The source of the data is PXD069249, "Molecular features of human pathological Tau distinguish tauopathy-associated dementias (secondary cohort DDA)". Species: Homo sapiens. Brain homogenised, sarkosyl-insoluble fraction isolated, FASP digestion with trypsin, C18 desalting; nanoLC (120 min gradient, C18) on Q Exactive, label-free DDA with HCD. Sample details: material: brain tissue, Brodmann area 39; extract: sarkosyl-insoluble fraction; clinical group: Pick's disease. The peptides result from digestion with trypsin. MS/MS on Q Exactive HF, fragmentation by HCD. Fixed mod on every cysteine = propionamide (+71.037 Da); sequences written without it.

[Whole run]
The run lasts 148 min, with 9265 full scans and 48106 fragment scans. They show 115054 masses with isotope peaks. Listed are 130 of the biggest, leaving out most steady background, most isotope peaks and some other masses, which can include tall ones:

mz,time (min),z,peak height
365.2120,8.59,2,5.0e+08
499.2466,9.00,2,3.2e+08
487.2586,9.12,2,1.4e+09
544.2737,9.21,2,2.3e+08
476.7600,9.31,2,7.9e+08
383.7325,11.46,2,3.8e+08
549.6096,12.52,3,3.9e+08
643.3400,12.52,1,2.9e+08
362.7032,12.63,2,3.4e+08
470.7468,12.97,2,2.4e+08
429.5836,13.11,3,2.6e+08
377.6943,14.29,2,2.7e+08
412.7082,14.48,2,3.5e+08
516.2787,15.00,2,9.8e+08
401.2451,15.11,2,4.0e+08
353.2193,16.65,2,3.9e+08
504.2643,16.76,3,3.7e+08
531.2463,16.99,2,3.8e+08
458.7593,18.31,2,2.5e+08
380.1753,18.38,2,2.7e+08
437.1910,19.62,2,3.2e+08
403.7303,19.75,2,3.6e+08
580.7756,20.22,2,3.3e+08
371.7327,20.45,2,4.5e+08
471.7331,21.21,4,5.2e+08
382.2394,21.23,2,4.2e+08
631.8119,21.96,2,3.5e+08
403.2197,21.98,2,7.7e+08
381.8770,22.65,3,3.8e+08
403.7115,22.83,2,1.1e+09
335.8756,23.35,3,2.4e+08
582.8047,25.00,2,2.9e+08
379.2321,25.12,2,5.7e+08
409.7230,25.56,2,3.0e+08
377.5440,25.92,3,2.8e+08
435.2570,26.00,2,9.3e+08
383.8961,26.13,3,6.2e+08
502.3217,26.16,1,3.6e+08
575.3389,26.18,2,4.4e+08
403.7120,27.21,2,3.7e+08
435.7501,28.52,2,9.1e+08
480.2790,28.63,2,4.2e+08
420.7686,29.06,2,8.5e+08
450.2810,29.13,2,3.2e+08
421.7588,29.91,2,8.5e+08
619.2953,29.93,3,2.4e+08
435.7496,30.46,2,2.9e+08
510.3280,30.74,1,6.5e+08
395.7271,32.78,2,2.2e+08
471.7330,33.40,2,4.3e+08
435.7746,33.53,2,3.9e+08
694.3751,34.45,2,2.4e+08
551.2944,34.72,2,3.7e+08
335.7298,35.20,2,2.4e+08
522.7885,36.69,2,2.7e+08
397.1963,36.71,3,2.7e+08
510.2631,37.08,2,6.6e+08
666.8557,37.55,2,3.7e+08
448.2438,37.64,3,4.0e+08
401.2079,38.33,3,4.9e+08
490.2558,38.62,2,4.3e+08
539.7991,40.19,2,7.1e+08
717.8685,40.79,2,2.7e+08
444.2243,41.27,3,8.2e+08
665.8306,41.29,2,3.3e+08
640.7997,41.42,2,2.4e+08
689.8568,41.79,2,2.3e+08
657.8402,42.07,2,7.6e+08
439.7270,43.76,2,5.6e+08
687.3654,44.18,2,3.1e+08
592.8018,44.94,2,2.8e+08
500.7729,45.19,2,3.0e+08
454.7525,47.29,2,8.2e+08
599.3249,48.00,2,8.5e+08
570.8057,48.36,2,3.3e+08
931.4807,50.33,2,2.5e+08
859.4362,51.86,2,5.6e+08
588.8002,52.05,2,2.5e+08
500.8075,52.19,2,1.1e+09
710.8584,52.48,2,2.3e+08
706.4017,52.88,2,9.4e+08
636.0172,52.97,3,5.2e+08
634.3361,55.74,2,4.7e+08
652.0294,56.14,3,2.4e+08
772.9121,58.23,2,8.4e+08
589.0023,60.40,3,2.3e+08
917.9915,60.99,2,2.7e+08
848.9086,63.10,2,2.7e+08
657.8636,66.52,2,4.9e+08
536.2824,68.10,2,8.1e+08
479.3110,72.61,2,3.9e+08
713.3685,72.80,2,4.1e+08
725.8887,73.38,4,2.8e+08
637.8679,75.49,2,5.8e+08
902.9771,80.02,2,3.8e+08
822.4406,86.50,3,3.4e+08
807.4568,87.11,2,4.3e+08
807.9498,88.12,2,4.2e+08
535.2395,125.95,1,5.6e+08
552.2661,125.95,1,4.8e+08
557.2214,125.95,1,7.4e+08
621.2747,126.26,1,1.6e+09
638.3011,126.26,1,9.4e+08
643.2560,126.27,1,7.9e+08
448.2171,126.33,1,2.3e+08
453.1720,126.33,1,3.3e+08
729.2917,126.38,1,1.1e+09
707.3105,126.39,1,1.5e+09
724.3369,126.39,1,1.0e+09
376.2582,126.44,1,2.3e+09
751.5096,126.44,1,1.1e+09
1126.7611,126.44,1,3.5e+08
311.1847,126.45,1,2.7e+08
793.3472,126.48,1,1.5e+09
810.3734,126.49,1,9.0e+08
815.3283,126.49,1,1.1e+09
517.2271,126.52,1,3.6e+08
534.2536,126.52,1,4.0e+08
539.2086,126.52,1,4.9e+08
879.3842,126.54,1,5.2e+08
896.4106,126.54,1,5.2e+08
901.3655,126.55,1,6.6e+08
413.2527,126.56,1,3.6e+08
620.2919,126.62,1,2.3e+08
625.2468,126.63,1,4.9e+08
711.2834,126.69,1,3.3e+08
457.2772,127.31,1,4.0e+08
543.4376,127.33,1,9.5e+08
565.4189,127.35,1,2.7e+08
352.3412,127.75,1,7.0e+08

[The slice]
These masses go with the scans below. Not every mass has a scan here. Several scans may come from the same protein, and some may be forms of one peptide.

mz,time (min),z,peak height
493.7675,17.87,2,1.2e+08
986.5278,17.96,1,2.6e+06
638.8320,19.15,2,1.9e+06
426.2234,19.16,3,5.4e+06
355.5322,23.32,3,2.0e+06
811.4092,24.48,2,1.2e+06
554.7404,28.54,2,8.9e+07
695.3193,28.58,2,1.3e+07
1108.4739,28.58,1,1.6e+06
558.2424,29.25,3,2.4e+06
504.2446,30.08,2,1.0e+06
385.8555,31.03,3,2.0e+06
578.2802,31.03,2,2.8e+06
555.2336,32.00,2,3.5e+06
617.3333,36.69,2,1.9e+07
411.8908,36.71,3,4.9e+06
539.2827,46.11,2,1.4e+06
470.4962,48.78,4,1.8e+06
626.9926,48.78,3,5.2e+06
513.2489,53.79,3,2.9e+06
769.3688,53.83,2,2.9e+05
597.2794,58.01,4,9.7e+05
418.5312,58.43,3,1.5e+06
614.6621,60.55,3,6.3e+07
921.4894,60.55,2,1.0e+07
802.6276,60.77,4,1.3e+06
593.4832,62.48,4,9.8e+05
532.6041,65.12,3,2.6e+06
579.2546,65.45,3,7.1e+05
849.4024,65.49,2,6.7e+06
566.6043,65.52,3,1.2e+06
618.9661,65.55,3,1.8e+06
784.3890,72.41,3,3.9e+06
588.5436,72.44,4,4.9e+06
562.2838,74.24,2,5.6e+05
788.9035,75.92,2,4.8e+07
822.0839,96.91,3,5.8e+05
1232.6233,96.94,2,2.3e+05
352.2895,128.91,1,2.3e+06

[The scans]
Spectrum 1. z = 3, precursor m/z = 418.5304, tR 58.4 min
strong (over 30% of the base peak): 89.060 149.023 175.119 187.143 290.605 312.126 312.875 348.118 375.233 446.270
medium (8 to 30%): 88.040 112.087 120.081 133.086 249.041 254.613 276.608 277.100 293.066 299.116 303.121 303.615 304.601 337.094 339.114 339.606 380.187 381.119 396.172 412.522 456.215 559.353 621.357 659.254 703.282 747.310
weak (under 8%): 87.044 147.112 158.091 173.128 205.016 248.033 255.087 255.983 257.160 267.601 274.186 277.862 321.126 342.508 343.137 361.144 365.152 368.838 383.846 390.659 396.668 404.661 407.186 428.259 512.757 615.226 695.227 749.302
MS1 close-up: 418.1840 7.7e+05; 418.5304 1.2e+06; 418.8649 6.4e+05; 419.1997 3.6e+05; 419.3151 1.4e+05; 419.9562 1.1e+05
Peak annotations: 175.119: y1+ | 274.186: y2+ | 375.233: y3+ | 446.270: y4+ | 559.353: y5+ | 456.215: y8++ | 512.757: y9++ | 380.187: y10+++ | 695.227: b6+ | 158.091: y1-NH3+ | 257.160: y2-NH3+ | 428.259: y4-H2O+ | 88.040: a1+ | 412.522: prec-H2O+++ | 112.087: imm(R-NH3)
Rank 1: DNLAQDLATVR with a calcium ion in place of two protons (+37.947 Da) (unlocalised) (90%)

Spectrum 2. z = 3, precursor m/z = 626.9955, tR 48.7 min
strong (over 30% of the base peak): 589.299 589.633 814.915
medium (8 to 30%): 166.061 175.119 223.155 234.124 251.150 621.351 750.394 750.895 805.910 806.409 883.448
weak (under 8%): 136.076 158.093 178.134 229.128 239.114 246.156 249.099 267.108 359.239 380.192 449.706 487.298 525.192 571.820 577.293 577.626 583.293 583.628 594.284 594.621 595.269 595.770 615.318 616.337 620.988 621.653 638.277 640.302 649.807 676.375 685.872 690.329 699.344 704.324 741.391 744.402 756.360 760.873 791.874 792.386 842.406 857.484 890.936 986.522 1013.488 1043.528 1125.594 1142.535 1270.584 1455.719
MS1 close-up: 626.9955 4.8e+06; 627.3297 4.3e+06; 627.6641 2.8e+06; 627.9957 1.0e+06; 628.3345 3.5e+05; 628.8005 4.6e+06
Peak annotations: 175.119: y1+ | 246.156: y2+ | 359.239: y3+ | 487.298: y4+ | 616.337: y5+ | 744.402: y6+ | 857.484: y7+ | 986.522: y8+ | 571.820: y9++ | 621.351: y10++ | 685.872: y11++ | 750.394: y12++ | 814.915: y13++ | 883.448: y14++ | 589.299: y14+++ | 251.150: b2+ | 380.192: b3+ | 638.277: b5+ | 760.873: b12++ | 158.093: y1-NH3+ | 229.128: y2-NH3+ | 1125.594: y9-NH3+ | 741.391: y12-H2O++ | 805.910: y13-H2O++ | 806.409: y13-NH3++ | 223.155: a2+ | 620.988: prec-H2O+++ | 239.114: internal HE-CO | 249.099: internal HE-H2O | 267.108: internal HE | 525.192: internal HEEE | 589.633: y14+++ isotope | 750.895: y12++ isotope
Rank 1: IHEEEVRELQEQLAR (99%)

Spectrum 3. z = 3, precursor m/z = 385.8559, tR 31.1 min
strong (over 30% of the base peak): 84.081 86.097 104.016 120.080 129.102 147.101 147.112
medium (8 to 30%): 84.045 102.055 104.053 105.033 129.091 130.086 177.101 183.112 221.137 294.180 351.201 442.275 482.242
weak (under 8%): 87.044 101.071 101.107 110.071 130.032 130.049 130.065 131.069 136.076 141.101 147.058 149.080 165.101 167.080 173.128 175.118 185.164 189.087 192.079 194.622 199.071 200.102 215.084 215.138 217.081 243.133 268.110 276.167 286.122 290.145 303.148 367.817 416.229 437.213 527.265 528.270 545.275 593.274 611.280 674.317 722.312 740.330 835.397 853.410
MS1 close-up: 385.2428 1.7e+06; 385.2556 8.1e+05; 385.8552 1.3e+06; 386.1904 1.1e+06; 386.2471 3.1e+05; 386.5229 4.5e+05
Peak annotations: 147.112: y1+ | 294.180: y2+ | 351.201: y3+ | 482.242: y4+ | 611.280: y5+ | 740.330: y6+ | 853.410: y7+ | 303.148: b2+ | 416.229: b3+ | 545.275: b4+ | 674.317: b5+ | 129.102: y1-H2O+ | 130.086: y1-NH3+ | 593.274: y5-H2O+ | 722.312: y6-H2O+ | 835.397: y7-H2O+ | 286.122: b2-NH3+ | 527.265: b4-H2O+ | 147.058: a1+ | 84.045: imm(E-H2O) | 84.081: imm(K-NH3) | 86.097: imm(L/I) | 101.107: imm(K) | 102.055: imm(E) | 104.053: imm(M) | 120.080: imm(F)
Rank 1: CKLEEMGFK (99%)

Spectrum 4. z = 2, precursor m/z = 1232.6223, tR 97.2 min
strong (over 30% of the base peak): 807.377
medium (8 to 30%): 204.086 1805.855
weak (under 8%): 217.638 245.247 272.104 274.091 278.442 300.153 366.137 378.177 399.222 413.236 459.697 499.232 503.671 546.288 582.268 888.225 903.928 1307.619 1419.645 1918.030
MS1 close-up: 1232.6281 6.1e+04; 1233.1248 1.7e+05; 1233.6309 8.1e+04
Peak annotations: 378.177: y3+ | 582.268: y5+ | 807.377: y8+ | 1805.855: y18+ | 399.222: b4+ | 272.104: internal PC | 300.153: internal LDA | 413.236: internal LDAL | 499.232: internal PCVQ
Rank 1: VLDALFPCVQGGTTAIPGAFGCGK (90%)

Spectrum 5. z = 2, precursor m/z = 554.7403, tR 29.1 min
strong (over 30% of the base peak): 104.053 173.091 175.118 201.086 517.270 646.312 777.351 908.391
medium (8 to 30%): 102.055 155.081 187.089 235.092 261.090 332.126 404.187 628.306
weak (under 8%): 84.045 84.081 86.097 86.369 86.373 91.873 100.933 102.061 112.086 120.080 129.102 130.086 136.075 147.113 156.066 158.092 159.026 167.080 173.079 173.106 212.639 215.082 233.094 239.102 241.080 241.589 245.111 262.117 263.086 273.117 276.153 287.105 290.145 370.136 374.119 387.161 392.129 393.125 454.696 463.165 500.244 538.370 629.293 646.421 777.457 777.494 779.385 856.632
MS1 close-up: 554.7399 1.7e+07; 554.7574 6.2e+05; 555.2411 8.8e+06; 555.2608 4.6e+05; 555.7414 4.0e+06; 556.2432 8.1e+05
Peak annotations: 175.118: y1+ | 290.145: y2+ | 404.187: y3+ | 517.270: y4+ | 646.312: y5+ | 777.351: y6+ | 908.391: y7+ | 454.696: y7++ | 201.086: b2+ | 332.126: b3+ | 463.165: b4+ | 158.092: y1-NH3+ | 273.117: y2-NH3+ | 387.161: y3-NH3+ | 500.244: y4-NH3+ | 628.306: y5-H2O+ | 173.091: a2+ | 233.094: internal EM-CO | 235.092: internal MM-CO | 261.090: internal EM | 263.086: internal MM | 374.119: internal EMM-H2O | 392.129: internal EMM | 84.045: imm(E-H2O) | 86.097: imm(L/I) | 102.055: imm(E) | 104.053: imm(M) | 112.086: imm(R-NH3)
Rank 1: AEMMELNDR (99%)

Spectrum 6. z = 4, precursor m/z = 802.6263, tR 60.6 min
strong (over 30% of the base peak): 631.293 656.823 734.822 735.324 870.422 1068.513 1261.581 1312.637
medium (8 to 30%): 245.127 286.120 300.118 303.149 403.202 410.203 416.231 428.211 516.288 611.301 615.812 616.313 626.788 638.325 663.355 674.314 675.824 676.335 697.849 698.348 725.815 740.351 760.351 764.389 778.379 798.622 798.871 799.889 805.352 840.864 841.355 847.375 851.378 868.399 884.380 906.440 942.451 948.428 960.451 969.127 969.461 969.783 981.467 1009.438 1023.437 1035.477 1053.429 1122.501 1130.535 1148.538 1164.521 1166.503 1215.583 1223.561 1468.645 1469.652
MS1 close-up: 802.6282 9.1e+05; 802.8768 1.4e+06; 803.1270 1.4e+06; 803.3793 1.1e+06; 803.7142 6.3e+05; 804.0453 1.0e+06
Compared with scan 3, the neutral mass is about 2051.93 Da heavier. Recurring here: that scan's b2+, b3+ and b5+.
Peak annotations: 611.301: y5+ | 740.351: y6+ | 868.399: y7+ | 1068.513: y9+ | 1215.583: y10+ | 1312.637: y11+ | 656.823: y11++ | 764.389: y13++ | 870.422: y15++ | 969.127: y25+++ | 303.149: b2+ | 416.231: b3+ | 674.314: b5+ | 805.352: b6+ | 1009.438: b8+ | 626.788: b10++ | 1468.645: b12+ | 734.822: b12++ | 840.864: b14++ | 884.380: b15++ | 948.428: b16++ | 851.378: y7-NH3+ | 969.461: y17-H2O++ | 286.120: b2-NH3+ | 725.815: b12-H2O++ | 245.127: internal PF | 300.118: internal PDS | 428.211: internal PDSK | 735.324: b12++ isotope | 1469.652: b12+ isotope
Rank 1: CKLEEMGFKDTDPDSKPFSLQETYEAK (99%)

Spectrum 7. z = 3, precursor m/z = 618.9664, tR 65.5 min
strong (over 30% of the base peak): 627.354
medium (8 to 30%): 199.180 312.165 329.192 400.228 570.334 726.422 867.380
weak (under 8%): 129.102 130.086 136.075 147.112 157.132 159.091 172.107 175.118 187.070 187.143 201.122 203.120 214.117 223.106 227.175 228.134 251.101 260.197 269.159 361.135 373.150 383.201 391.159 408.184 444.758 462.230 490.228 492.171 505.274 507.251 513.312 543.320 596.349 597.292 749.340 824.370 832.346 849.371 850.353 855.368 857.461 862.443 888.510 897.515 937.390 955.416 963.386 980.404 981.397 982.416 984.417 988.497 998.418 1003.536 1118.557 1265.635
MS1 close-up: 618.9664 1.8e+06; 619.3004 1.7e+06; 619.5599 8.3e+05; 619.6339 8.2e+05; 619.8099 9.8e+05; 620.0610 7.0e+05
Peak annotations: 175.118: y1+ | 329.192: y3+ | 400.228: y4+ | 513.312: y5+ | 570.334: y6+ | 627.354: y7+ | 726.422: y8+ | 857.461: y9+ | 988.497: y10+ | 408.184: b3+ | 507.251: b4+ | 867.380: b8+ | 998.418: b9+ | 312.165: y3-NH3+ | 383.201: y4-NH3+ | 391.159: b3-NH3+ | 490.228: b4-NH3+ | 849.371: b8-H2O+ | 850.353: b8-NH3+ | 980.404: b9-H2O+ | 981.397: b9-NH3+ | 187.070: internal GE | 214.117: internal VGG | 223.106: internal SY-CO | 228.134: internal GGL | 251.101: internal SY | 361.135: internal SSGE | 136.075: imm(Y)
Rank 1: R(cit)SYVSSGEMMVGGLAPGR (90%)

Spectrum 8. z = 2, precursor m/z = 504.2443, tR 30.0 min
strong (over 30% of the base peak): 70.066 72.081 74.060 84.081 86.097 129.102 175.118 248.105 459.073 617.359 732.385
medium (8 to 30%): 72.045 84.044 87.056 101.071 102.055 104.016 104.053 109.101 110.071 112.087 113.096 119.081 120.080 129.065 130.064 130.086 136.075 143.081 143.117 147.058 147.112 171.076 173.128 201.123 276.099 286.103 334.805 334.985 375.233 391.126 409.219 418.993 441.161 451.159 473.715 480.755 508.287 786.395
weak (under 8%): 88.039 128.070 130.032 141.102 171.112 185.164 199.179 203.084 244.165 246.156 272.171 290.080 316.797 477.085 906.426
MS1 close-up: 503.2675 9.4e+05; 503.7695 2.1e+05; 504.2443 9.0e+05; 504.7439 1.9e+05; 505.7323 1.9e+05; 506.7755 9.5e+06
Peak annotations: 175.118: y1+ | 375.233: y3+ | 617.359: y5+ | 732.385: y6+ | 906.426: y7+ | 276.099: b2+ | 391.126: b3+ | 74.060: a1+ | 248.105: a2+ | 84.044: imm(E-H2O) | 86.097: imm(L/I) | 88.039: imm(D) | 102.055: imm(E) | 112.087: imm(R-NH3)
Rank 1: TCDLESLR (98%)

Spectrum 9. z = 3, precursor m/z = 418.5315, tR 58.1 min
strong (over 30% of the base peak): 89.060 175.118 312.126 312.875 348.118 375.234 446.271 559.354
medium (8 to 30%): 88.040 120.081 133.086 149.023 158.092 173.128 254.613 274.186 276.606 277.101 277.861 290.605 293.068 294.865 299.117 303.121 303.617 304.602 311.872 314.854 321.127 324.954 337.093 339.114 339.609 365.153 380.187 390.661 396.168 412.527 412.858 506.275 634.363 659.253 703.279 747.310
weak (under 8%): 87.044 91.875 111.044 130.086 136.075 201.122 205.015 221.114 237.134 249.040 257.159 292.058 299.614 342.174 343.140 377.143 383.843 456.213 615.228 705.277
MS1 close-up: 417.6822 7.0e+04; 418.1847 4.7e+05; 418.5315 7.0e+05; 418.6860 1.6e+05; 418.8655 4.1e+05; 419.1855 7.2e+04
The same precursor as scan 1 and at about the same time. Shared peaks include that scan's y1+, y2+, y3+, y4+, y5+, y8++ and y10+++.
Peak annotations: 175.118: y1+ | 274.186: y2+ | 375.234: y3+ | 446.271: y4+ | 559.354: y5+ | 456.213: y8++ | 342.174: y9+++ | 380.187: y10+++ | 158.092: y1-NH3+ | 257.159: y2-NH3+ | 88.040: a1+ | 412.527: prec-H2O+++ | 412.858: prec-NH3+++
Rank 1: DNLAQDLATVR + a calcium ion in place of two protons (+37.947 Da) (site open) (90%)

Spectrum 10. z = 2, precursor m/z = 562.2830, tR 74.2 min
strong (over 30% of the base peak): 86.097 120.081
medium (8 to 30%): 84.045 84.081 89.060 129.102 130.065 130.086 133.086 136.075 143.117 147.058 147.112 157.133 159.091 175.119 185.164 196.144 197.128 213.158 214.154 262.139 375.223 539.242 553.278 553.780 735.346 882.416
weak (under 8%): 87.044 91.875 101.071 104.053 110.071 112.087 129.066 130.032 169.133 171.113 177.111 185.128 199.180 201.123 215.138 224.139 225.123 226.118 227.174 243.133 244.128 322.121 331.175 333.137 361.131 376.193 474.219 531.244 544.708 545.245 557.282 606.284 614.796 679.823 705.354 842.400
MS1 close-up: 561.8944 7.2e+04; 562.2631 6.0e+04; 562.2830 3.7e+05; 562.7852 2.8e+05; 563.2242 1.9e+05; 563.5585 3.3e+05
Peak annotations: 147.112: y1+ | 262.139: y2+ | 375.223: y3+ | 735.346: y5+ | 882.416: y6+ | 129.102: y1-H2O+ | 130.086: y1-NH3+ | 244.128: y2-H2O+ | 224.139: b2-H2O+ | 225.123: b2-NH3+ | 101.071: a1+ | 214.154: a2+ | 553.278: prec-H2O++ | 322.121: internal FC | 333.137: internal CW-CO | 361.131: internal CW | 474.219: internal CWL | 84.045: imm(Q-NH3) | 84.081: imm(K-NH3) | 86.097: imm(L/I) | 120.081: imm(F) | 159.091: imm(W) | 553.780: prec-H2O++ isotope
Rank 1: QLFCWLDK (90%); else QLFCWIDK (10%)
These differ only by I and L, which have the same mass.

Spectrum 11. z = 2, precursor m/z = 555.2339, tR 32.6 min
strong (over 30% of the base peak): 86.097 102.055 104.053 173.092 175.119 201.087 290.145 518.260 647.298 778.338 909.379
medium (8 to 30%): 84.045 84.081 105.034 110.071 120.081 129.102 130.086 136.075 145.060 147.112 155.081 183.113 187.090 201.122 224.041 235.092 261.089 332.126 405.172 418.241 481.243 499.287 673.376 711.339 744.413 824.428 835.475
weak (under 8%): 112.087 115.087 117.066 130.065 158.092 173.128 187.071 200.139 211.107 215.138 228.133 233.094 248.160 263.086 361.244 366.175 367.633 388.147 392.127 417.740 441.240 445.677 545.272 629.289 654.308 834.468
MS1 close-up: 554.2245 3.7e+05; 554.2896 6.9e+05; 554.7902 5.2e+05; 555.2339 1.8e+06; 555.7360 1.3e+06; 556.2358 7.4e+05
Relative to scan 5, the neutral mass is about 0.99 Da heavier. The peaks in common include scan 5's b2+, b3+, y1+ and y2+. Shifted by that mass: scan 5's y3+ to 405.172, y4+ to 518.260, y5+ to 647.298, y6+ to 778.338, y7+ to 909.379.
Peak annotations: 175.119: y1+ | 290.145: y2+ | 405.172: y3+ | 518.260: y4+ | 647.298: y5+ | 778.338: y6+ | 909.379: y7+ | 201.087: b2+ | 332.126: b3+ | 158.092: y1-NH3+ | 388.147: y3-NH3+ | 629.289: y5-H2O+ | 173.092: a2+ | 233.094: internal EM-CO | 235.092: internal MM-CO | 261.089: internal EM | 263.086: internal MM | 392.127: internal EMM | 84.045: imm(E-H2O) | 86.097: imm(L/I) | 102.055: imm(E) | 104.053: imm(M) | 112.087: imm(R-NH3)
Rank 1: AEMMELN(deam)DR (99%)

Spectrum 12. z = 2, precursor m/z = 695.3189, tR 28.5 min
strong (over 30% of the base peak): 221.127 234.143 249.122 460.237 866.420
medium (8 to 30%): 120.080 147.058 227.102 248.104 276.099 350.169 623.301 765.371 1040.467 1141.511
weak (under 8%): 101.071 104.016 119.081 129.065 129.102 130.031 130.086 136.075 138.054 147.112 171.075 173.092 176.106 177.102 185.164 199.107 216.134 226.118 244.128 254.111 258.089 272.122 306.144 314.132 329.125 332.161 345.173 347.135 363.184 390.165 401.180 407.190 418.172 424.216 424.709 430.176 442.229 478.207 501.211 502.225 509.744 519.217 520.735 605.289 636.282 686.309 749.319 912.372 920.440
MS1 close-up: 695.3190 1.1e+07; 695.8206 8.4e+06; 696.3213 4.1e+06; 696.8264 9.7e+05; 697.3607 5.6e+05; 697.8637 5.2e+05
Peak annotations: 147.112: y1+ | 234.143: y2+ | 363.184: y3+ | 460.237: y4+ | 623.301: y5+ | 765.371: y7+ | 866.420: y8+ | 1040.467: y9+ | 520.735: y9++ | 1141.511: y10+ | 249.122: b2+ | 350.169: b3+ | 129.102: y1-H2O+ | 130.086: y1-NH3+ | 216.134: y2-H2O+ | 345.173: y3-H2O+ | 442.229: y4-H2O+ | 605.289: y5-H2O+ | 424.709: y8-H2O++ | 636.282: y11-NH3++ | 332.161: b3-H2O+ | 749.319: b7-H2O+ | 221.127: a2+ | 686.309: prec-H2O++ | 173.092: internal TA | 199.107: internal PE-CO | 226.118: internal TAA-H2O | 227.102: internal PE | 244.128: internal TAA | 248.104: internal TC-CO | 258.089: internal TC-H2O | 276.099: internal TC | 306.144: internal AAY | 314.132: internal PES | 329.125: internal CTA-H2O | 347.135: internal CTA | 390.165: internal YPE | 407.190: internal TAAY | 418.172: internal CTAA | 120.080: imm(F) | 136.075: imm(Y)
Rank 1: TFTCTAAYPESK (99%)

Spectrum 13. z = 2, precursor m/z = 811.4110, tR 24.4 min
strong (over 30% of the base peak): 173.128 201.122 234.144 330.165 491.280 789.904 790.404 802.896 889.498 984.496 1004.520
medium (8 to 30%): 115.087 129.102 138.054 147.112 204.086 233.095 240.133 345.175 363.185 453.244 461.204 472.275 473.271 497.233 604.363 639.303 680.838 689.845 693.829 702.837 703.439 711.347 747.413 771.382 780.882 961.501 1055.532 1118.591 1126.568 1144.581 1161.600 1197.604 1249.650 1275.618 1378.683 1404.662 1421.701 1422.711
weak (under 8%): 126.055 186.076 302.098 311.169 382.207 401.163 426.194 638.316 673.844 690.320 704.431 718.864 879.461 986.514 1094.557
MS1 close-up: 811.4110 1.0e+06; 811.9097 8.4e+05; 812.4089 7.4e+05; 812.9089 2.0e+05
Peak annotations: 147.112: y1+ | 234.144: y2+ | 363.185: y3+ | 491.280: y4+ | 604.363: y5+ | 703.439: y6+ | 889.498: y8+ | 1004.520: y9+ | 1161.600: y10+ | 1421.701: y12+ | 711.347: y12++ | 201.122: b2+ | 330.165: b3+ | 461.204: b4+ | 129.102: y1-H2O+ | 345.175: y3-H2O+ | 473.271: y4-H2O+ | 986.514: y9-H2O+ | 1144.581: y10-NH3+ | 1275.618: y11-NH3+ | 638.316: y11-NH3++ | 1404.662: y12-NH3+ | 702.837: y12-NH3++ | 173.128: a2+ | 802.896: prec-NH3++ | 302.098: internal DGE | 401.163: internal DGEV | 1422.711: y12+ isotope
Rank 1: TVEMR(cit)DGEVIKESK (90%)

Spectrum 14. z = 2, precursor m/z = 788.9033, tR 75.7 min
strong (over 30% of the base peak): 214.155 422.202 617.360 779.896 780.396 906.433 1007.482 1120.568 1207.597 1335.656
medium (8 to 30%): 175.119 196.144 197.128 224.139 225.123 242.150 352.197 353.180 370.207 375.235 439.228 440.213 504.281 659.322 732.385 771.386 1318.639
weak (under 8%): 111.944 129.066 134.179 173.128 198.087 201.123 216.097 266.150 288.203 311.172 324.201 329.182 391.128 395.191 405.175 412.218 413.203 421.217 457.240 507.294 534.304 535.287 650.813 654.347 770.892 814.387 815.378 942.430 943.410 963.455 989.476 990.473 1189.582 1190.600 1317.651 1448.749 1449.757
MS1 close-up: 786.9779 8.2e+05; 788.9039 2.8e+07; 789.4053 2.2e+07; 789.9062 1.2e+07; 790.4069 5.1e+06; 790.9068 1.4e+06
Compared with scan 8, this peptide measures about 569.32 Da heavier. Recurring here: scan 8's y1+, y3+, y5+, y6+ and y7+.
Peak annotations: 175.119: y1+ | 288.203: y2+ | 375.235: y3+ | 504.281: y4+ | 617.360: y5+ | 732.385: y6+ | 906.433: y7+ | 1007.482: y8+ | 1120.568: y9+ | 1207.597: y10+ | 1335.656: y11+ | 1448.749: y12+ | 242.150: b2+ | 370.207: b3+ | 457.240: b4+ | 989.476: y8-H2O+ | 1189.582: y10-H2O+ | 1317.651: y11-H2O+ | 1318.639: y11-NH3+ | 659.322: y11-H2O++ | 224.139: b2-H2O+ | 225.123: b2-NH3+ | 352.197: b3-H2O+ | 353.180: b3-NH3+ | 439.228: b4-H2O+ | 440.213: b4-NH3+ | 654.347: b6-NH3+ | 942.430: b8-H2O+ | 943.410: b8-NH3+ | 214.155: a2+ | 779.896: prec-H2O++ | 780.396: prec-NH3++ | 173.128: internal SL-CO | 198.087: internal QS-H2O | 201.123: internal SL | 216.097: internal QS | 311.172: internal LQS-H2O | 329.182: internal LQS | 391.128: internal TCD | 990.473: y8-H2O+ isotope
Rank 1: QLQSLTCDLESLR (99%)

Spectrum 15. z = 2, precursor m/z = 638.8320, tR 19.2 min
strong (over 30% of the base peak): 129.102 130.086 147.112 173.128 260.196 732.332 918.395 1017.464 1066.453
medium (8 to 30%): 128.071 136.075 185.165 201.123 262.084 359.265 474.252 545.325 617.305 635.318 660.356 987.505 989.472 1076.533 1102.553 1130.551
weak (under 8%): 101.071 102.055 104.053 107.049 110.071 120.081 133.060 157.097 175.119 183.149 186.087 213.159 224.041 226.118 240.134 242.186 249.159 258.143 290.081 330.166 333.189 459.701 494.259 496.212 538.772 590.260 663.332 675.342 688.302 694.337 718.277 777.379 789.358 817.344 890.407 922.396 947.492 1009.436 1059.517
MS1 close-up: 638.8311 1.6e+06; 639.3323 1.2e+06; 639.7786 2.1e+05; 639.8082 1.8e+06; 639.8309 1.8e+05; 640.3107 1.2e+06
Compared with scan 13, this peptide measures about 345.16 Da lighter. Shared peaks include scan 13's b2+, b3+ and y1+. Shifted by that mass, divided by the ion's charge: that scan's y12+ to 1076.533 (y9+ here), y12++ to 538.772 (y9++ here).
Peak annotations: 147.112: y1+ | 260.196: y2+ | 359.265: y3+ | 545.325: y5+ | 660.356: y6+ | 947.492: y8+ | 474.252: y8++ | 1076.533: y9+ | 538.772: y9++ | 201.123: b2+ | 330.166: b3+ | 617.305: b5+ | 732.332: b6+ | 789.358: b7+ | 918.395: b8+ | 459.701: b8++ | 1017.464: b9+ | 1130.551: b10+ | 129.102: y1-H2O+ | 130.086: y1-NH3+ | 242.186: y2-H2O+ | 1059.517: y9-NH3+ | 173.128: a2+ | 989.472: a9+ | 1102.553: a10+ | 185.165: internal VI-CO | 213.159: internal VI | 102.055: imm(E) | 104.053: imm(M)
Rank 1: TVEMRDGEVIK (99%)

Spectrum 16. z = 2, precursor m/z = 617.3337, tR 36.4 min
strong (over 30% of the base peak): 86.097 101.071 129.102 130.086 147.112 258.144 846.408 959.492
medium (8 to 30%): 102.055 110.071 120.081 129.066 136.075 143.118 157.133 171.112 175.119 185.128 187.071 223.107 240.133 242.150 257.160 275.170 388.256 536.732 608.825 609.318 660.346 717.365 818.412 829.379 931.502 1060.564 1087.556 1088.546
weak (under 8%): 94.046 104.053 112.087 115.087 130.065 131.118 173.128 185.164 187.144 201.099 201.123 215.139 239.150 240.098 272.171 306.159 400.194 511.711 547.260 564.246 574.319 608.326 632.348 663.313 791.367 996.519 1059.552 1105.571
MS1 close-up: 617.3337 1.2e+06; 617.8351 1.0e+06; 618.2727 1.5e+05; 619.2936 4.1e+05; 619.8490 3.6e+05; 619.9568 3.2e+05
Peak annotations: 147.112: y1+ | 275.170: y2+ | 388.256: y3+ | 574.319: y5+ | 400.194: b3+ | 547.260: b4+ | 660.346: b5+ | 717.365: b6+ | 846.408: b7+ | 959.492: b8+ | 1087.556: b9+ | 129.102: y1-H2O+ | 130.086: y1-NH3+ | 257.160: y2-H2O+ | 258.144: y2-NH3+ | 1059.552: y9-H2O+ | 829.379: b7-NH3+ | 632.348: a5+ | 818.412: a7+ | 931.502: a8+ | 608.326: prec-H2O++ | 608.825: prec-NH3++ | 143.118: internal LG-CO | 171.112: internal LG | 187.071: internal GE | 242.150: internal LQ | 86.097: imm(L/I) | 101.071: imm(Q) | 102.055: imm(E) | 112.087: imm(R-NH3) | 120.081: imm(F)
Rank 1: RNEFLGELQK (99%)

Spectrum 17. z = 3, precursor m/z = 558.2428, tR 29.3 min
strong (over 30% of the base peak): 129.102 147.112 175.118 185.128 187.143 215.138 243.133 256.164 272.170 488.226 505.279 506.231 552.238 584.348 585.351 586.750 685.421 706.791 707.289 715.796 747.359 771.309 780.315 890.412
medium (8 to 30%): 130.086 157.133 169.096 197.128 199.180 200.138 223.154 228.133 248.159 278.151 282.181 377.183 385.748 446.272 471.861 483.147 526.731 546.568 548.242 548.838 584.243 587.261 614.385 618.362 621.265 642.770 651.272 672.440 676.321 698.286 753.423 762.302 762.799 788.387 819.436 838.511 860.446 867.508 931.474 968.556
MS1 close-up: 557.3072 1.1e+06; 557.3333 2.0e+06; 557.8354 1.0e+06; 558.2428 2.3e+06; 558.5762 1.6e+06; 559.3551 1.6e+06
Peak annotations: 175.118: y1+ | 506.231: y4+ | 621.265: y5+ | 651.272: y11++ | 715.796: y12++ | 780.315: y13++ | 243.133: b2+ | 526.731: b9++ | 584.243: b10++ | 488.226: y4-H2O+ | 706.791: y12-H2O++ | 707.289: y12-NH3++ | 771.309: y13-H2O++ | 215.138: a2+ | 552.238: prec-H2O+++
Rank 1: LEEEGQSLKDEMAR + a calcium ion in place of two protons (+37.947 Da) (site open) (40%)

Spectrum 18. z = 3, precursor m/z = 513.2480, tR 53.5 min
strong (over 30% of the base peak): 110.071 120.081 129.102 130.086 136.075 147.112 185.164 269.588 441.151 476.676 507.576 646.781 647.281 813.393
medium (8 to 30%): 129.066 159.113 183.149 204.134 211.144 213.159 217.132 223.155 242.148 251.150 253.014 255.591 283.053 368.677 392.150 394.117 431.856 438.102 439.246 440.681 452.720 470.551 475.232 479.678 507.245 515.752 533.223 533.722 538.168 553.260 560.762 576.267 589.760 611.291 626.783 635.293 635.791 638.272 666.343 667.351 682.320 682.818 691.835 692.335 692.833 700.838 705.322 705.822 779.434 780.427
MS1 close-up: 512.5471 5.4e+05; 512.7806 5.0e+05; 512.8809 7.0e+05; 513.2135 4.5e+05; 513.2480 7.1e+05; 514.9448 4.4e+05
Peak annotations: 147.112: y1+ | 515.752: y8++ | 700.838: y11++ | 251.150: b2+ | 476.676: b7++ | 533.223: b8++ | 589.760: b9++ | 646.781: b10++ | 129.102: y1-H2O+ | 130.086: y1-NH3+ | 635.293: y10-H2O++ | 691.835: y11-H2O++ | 638.272: b10-NH3++ | 223.155: a2+ | 507.245: prec-H2O+++ | 507.576: prec-NH3+++ | 242.148: internal LQ | 110.071: imm(H) | 136.075: imm(Y) | 533.722: b8++ isotope | 635.791: y10-H2O++ isotope | 647.281: b10++ isotope | 692.335: y11-H2O++ isotope | 692.833: y11-H2O++ 2nd isotope
Rank 1: HLQEYQDLLNVK plus a calcium ion in place of two protons (+37.947 Da), site not determined (90%)

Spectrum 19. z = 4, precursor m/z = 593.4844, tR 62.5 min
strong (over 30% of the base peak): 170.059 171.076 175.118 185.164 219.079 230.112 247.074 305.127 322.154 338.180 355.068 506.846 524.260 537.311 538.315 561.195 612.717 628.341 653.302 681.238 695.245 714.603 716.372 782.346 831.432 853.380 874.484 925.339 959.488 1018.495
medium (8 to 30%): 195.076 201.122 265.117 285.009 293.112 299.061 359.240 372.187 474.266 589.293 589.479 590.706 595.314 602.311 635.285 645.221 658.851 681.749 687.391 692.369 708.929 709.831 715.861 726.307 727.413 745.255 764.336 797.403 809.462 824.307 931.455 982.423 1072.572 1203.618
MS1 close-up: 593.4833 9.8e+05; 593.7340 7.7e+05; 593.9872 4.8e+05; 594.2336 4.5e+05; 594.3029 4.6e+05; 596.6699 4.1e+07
Peak annotations: none made
Rank 1: no peptide assigned

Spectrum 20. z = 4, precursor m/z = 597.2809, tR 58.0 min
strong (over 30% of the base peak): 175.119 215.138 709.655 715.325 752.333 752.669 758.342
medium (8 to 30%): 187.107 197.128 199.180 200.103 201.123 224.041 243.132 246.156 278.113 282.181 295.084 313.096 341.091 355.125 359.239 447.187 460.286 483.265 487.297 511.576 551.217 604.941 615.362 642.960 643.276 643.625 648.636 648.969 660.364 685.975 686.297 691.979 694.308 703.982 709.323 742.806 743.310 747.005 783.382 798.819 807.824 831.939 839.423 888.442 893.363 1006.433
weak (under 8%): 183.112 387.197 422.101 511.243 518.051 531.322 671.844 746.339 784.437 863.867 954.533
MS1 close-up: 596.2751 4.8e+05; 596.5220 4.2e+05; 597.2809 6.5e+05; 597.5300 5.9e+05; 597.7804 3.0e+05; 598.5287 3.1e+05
Peak annotations: 175.119: y1+ | 246.156: y2+ | 359.239: y3+ | 460.286: y4+ | 531.322: y5+ | 660.364: y6+ | 839.423: y15++ | 715.325: y19+++ | 758.342: y20+++ | 243.132: b2+ | 893.363: b8+ | 863.867: b15++ | 215.138: a2+
Rank 1: LEAENNLAAYRQEADEATLAR + a potassium ion in place of a proton (+37.956 Da) (site open) (90%)

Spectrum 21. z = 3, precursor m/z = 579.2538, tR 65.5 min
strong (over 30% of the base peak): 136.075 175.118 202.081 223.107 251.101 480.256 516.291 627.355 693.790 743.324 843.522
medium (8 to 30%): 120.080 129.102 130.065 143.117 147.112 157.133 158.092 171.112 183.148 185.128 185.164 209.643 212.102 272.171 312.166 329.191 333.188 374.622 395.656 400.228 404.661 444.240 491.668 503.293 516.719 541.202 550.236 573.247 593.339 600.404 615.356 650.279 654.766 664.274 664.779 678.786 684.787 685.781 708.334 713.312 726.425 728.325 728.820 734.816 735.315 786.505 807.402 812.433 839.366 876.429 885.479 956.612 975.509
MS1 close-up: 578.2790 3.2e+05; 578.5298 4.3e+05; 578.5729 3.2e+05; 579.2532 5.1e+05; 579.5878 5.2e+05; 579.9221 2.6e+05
Against scan 7, the neutral mass is about 119.14 Da lighter. The peaks in common include scan 7's y1+, y3+, y4+, y7+ and y8+.
Peak annotations: 175.118: y1+ | 329.191: y3+ | 400.228: y4+ | 627.355: y7+ | 726.425: y8+ | 650.279: y13++ | 693.790: y14++ | 743.324: y15++ | 550.236: y16+++ | 251.101: b2+ | 158.092: y1-NH3+ | 312.166: y3-NH3+ | 684.787: y14-H2O++ | 734.816: y15-NH3++ | 223.107: a2+ | 573.247: prec-H2O+++ | 136.075: imm(Y) | 735.315: y15-NH3++ isotope
Rank 1: SYVSSGEMMVGGLAPGR, carrying a calcium ion in place of two protons (+37.947 Da) at an undetermined site (90%)

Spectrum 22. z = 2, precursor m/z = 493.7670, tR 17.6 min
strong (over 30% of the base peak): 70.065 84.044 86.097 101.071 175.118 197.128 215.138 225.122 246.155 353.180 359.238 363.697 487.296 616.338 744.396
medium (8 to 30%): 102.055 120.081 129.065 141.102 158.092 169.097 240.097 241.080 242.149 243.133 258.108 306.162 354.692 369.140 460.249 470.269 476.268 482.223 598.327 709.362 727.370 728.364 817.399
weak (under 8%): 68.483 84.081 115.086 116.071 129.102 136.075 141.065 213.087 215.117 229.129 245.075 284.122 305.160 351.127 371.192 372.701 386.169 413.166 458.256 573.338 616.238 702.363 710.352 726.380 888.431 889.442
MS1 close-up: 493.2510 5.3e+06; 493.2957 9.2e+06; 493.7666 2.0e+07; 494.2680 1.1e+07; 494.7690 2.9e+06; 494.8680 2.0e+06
Relative to scan 2, the neutral mass is about 892.45 Da lighter. The peaks in common include that scan's y1+, y2+, y3+, y4+, y5+ and y6+.
Peak annotations: 175.118: y1+ | 246.155: y2+ | 359.238: y3+ | 487.296: y4+ | 616.338: y5+ | 744.396: y6+ | 372.701: y6++ | 243.133: b2+ | 371.192: b3+ | 158.092: y1-NH3+ | 229.129: y2-NH3+ | 470.269: y4-NH3+ | 598.327: y5-H2O+ | 726.380: y6-H2O+ | 727.370: y6-NH3+ | 363.697: y6-H2O++ | 225.122: b2-H2O+ | 353.180: b3-H2O+ | 482.223: b4-H2O+ | 102.055: a1+ | 215.138: a2+ | 240.097: internal QE-H2O | 242.149: internal LQ | 258.108: internal QE | 84.044: imm(E-H2O) | 86.097: imm(L/I) | 101.071: imm(Q)
Rank 1: ELQEQLAR (99%)

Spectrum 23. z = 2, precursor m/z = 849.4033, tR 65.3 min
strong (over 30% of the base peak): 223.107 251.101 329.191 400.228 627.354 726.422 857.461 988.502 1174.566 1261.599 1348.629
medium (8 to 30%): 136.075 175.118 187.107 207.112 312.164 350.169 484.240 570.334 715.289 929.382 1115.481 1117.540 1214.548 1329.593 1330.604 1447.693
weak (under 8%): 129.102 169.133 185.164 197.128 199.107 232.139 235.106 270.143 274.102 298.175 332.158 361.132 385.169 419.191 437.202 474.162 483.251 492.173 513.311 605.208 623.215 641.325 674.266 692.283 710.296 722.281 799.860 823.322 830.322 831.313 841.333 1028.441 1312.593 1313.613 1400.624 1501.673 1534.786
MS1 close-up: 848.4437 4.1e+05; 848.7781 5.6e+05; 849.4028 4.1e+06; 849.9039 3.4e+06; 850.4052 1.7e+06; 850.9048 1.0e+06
Against scan 21, the neutral mass is about 37.95 Da lighter. Shared peaks include scan 21's b2+, y1+, y3+, y4+, y7+ and y8+.
Peak annotations: 175.118: y1+ | 232.139: y2+ | 329.191: y3+ | 400.228: y4+ | 513.311: y5+ | 570.334: y6+ | 627.354: y7+ | 726.422: y8+ | 857.461: y9+ | 988.502: y10+ | 1117.540: y11+ | 1174.566: y12+ | 1261.599: y13+ | 1348.629: y14+ | 1447.693: y15+ | 251.101: b2+ | 350.169: b3+ | 437.202: b4+ | 710.296: b7+ | 841.333: b8+ | 312.164: y3-NH3+ | 332.158: b3-H2O+ | 419.191: b4-H2O+ | 692.283: b7-H2O+ | 823.322: b8-H2O+ | 223.107: a2+ | 187.107: internal VS | 274.102: internal SGE | 361.132: internal SSGE | 136.075: imm(Y)
Rank 1: SYVSSGEMMVGGLAPGR (99%)

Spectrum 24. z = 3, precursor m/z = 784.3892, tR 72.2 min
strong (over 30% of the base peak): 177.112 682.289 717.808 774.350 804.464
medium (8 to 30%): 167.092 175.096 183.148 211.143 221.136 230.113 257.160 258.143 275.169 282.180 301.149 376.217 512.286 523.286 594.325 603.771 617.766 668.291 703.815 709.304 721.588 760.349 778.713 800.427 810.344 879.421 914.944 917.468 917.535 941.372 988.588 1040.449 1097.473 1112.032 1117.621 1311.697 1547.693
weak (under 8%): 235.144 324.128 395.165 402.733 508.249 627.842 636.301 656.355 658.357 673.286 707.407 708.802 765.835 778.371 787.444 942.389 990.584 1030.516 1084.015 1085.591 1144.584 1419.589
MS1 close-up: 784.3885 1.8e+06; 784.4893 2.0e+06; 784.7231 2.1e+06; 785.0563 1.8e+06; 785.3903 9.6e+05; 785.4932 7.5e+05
Peak annotations: 275.169: y2+ | 376.217: y3+ | 523.286: y4+ | 594.325: y5+ | 707.407: y6+ | 804.464: y7+ | 402.733: y7++ | 917.535: y8+ | 988.588: y9+ | 1117.621: y10+ | 627.842: y11++ | 1311.697: y12+ | 656.355: y12++ | 1112.032: y20++ | 301.149: b3+ | 636.301: b6+ | 810.344: b7+ | 941.372: b8+ | 1040.449: b9+ | 1097.473: b10+ | 617.766: b11++ | 682.289: b12++ | 717.808: b13++ | 1547.693: b14+ | 774.350: b14++ | 879.421: b16++ | 914.944: b17++ | 257.160: y2-H2O+ | 258.143: y2-NH3+ | 673.286: b12-H2O++ | 708.802: b13-H2O++ | 709.304: b13-NH3++ | 765.835: b14-NH3++ | 778.713: prec-NH3+++ | 183.148: internal LP-CO | 211.143: internal LP | 230.113: internal TQ | 282.180: internal ALP | 324.128: internal GHE | 395.165: internal GHEA | 658.357: internal PLAFTQ
Rank 1: KGDTFSCMVGHEALPLAFTQK (99%)

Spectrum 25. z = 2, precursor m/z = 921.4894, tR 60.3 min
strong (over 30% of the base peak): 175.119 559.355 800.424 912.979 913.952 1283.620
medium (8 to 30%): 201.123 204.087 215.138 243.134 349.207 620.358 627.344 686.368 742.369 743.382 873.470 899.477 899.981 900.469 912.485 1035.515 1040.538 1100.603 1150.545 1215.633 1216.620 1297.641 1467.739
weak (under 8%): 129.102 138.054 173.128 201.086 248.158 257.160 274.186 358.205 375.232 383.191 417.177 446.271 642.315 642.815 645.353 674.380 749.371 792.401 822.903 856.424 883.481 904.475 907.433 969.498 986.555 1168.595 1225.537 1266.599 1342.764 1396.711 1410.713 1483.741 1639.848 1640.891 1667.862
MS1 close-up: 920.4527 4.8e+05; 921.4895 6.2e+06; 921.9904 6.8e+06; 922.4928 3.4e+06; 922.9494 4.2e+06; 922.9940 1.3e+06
Relative to scan 9, the neutral mass is about 588.39 Da heavier. The peaks in common include scan 9's y1+, y2+, y3+, y4+ and y5+.
Peak annotations: 175.119: y1+ | 274.186: y2+ | 375.232: y3+ | 446.271: y4+ | 559.355: y5+ | 674.380: y6+ | 873.470: y8+ | 986.555: y9+ | 1100.603: y10+ | 1215.633: y11+ | 686.368: y12++ | 800.424: y14++ | 243.134: b2+ | 627.344: b5+ | 742.369: b6+ | 856.424: b7+ | 969.498: b8+ | 1040.538: b9+ | 1168.595: b10+ | 1283.620: b11+ | 642.315: b11++ | 1396.711: b12+ | 1467.739: b13+ | 1667.862: b15+ | 257.160: y2-NH3+ | 358.205: y3-NH3+ | 1483.741: y13-NH3+ | 1266.599: b11-NH3+ | 215.138: a2+ | 912.485: prec-H2O++ | 912.979: prec-NH3++ | 173.128: internal TV-CO | 201.123: internal TV | 642.815: b11++ isotope
Rank 1: LEVERDNLAQDLATVR (99%)

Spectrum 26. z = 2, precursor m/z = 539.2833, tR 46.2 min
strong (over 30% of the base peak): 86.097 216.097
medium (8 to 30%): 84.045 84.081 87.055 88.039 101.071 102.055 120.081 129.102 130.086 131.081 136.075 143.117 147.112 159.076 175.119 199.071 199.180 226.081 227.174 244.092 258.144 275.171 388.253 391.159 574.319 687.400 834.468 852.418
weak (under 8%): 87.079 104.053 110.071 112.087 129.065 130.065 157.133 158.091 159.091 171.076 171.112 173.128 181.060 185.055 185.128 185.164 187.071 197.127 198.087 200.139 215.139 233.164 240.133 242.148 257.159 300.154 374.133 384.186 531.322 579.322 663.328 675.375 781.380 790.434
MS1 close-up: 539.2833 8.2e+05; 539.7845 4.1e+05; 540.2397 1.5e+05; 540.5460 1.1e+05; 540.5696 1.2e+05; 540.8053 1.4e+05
Compared with scan 16, the neutral mass is about 156.10 Da lighter. Recurring here: scan 16's y1+, y2+, y3+ and y5+. Moved by the same mass: scan 16's b3+ to 244.092 (b2+ here), b4+ to 391.159 (b3+ here).
Peak annotations: 147.112: y1+ | 275.171: y2+ | 388.253: y3+ | 574.319: y5+ | 687.400: y6+ | 834.468: y7+ | 244.092: b2+ | 391.159: b3+ | 129.102: y1-H2O+ | 130.086: y1-NH3+ | 257.159: y2-H2O+ | 258.144: y2-NH3+ | 226.081: b2-H2O+ | 374.133: b3-NH3+ | 87.055: a1+ | 216.097: a2+ | 143.117: internal LG-CO | 159.076: internal GE-CO | 171.112: internal LG | 187.071: internal GE | 242.148: internal LQ | 300.154: internal LGE | 84.045: imm(E-H2O) | 84.081: imm(K-NH3) | 86.097: imm(L/I) | 101.071: imm(Q) | 102.055: imm(E) | 120.081: imm(F)
Rank 1: NEFLGELQK (99%)

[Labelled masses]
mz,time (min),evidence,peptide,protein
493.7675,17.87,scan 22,ELQEQLAR,GFAP
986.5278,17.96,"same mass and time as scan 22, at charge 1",ELQEQLAR,GFAP
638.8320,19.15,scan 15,TVEMRDGEVIK,GFAP
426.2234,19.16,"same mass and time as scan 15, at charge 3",TVEMRDGEVIK,GFAP
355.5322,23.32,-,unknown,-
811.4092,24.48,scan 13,TVEMR(cit)DGEVIKESK,GFAP
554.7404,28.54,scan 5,AEMMELNDR,GFAP
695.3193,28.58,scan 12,TFTCTAAYPESK,IGHA1
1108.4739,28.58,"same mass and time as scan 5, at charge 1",AEMMELNDR,GFAP
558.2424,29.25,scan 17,"LEEEGQSLKDEMAR plus a calcium ion in place of two protons (+37.947 Da), site not determined (only a guess)","GFAP, if the peptide is right"
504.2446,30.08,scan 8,TCDLESLR,GFAP
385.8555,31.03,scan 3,CKLEEMGFK,SEPTIN11 (or a close relative)
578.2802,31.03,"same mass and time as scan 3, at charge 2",CKLEEMGFK,SEPTIN11 (or a close relative)
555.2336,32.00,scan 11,AEMMELN(deam)DR,GFAP
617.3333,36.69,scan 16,RNEFLGELQK,SEPTIN11 (or a close relative)
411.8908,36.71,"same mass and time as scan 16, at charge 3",RNEFLGELQK,SEPTIN11 (or a close relative)
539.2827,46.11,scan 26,NEFLGELQK,SEPTIN11 (or a close relative)
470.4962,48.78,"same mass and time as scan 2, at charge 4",IHEEEVRELQEQLAR,GFAP
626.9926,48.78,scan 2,IHEEEVRELQEQLAR,GFAP
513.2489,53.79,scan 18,HLQEYQDLLNVK with a calcium ion in place of two protons (+37.947 Da) (unlocalised),GFAP
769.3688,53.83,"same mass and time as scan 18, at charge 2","HLQEYQDLLNVK, carrying a calcium ion in place of two protons (+37.947 Da) at an undetermined site",GFAP
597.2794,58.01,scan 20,LEAENNLAAYRQEADEATLAR with a potassium ion in place of a proton (+37.956 Da); the site is not settled,GFAP
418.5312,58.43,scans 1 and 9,"DNLAQDLATVR, carrying a calcium ion in place of two protons (+37.947 Da) at an undetermined site",GFAP
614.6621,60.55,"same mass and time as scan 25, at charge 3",LEVERDNLAQDLATVR,GFAP
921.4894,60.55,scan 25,LEVERDNLAQDLATVR,GFAP
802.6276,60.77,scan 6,CKLEEMGFKDTDPDSKPFSLQETYEAK,SEPTIN11 (or a close relative)
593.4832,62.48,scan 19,unknown,-
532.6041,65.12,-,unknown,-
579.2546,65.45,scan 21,"SYVSSGEMMVGGLAPGR plus a calcium ion in place of two protons (+37.947 Da), site not determined",GFAP
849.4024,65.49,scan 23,SYVSSGEMMVGGLAPGR,GFAP
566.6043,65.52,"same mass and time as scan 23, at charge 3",SYVSSGEMMVGGLAPGR,GFAP
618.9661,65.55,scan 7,R(cit)SYVSSGEMMVGGLAPGR,GFAP
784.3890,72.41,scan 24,KGDTFSCMVGHEALPLAFTQK,IGHA1
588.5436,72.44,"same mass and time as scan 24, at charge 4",KGDTFSCMVGHEALPLAFTQK,IGHA1
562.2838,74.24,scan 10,QLFCWLDK,PITPNA (or a close relative)
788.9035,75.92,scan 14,QLQSLTCDLESLR,GFAP
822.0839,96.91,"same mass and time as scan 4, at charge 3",VLDALFPCVQGGTTAIPGAFGCGK,ATP6V1A
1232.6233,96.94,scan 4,VLDALFPCVQGGTTAIPGAFGCGK,ATP6V1A
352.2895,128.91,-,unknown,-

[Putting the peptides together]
- Scans 1, 2, 5, 7, 8, 9, 11, 13, 14, 15, 18, 20, 21, 22, 23 and 25: 13 peptides of Glial fibrillary acidic protein (GFAP, P14136). These scans cover residues 12-29, 71-79, 137-152, 163-183, 203-217, 288-300, 345-356 and 412-425 of its 432 residues. Scan 17 may belong here too.
- Scans 3, 6, 16 and 26: 4 peptides of Septin-11 (SEPTIN11, Q9NVA2). These scans cover residues 300-336 of its 429 residues. Each could also come from a close relative.
- Scans 12 and 24: 2 peptides of Immunoglobulin heavy constant alpha 1 (IGHA1, P01876). These scans cover residues 201-212 and 307-327 of its 398 residues.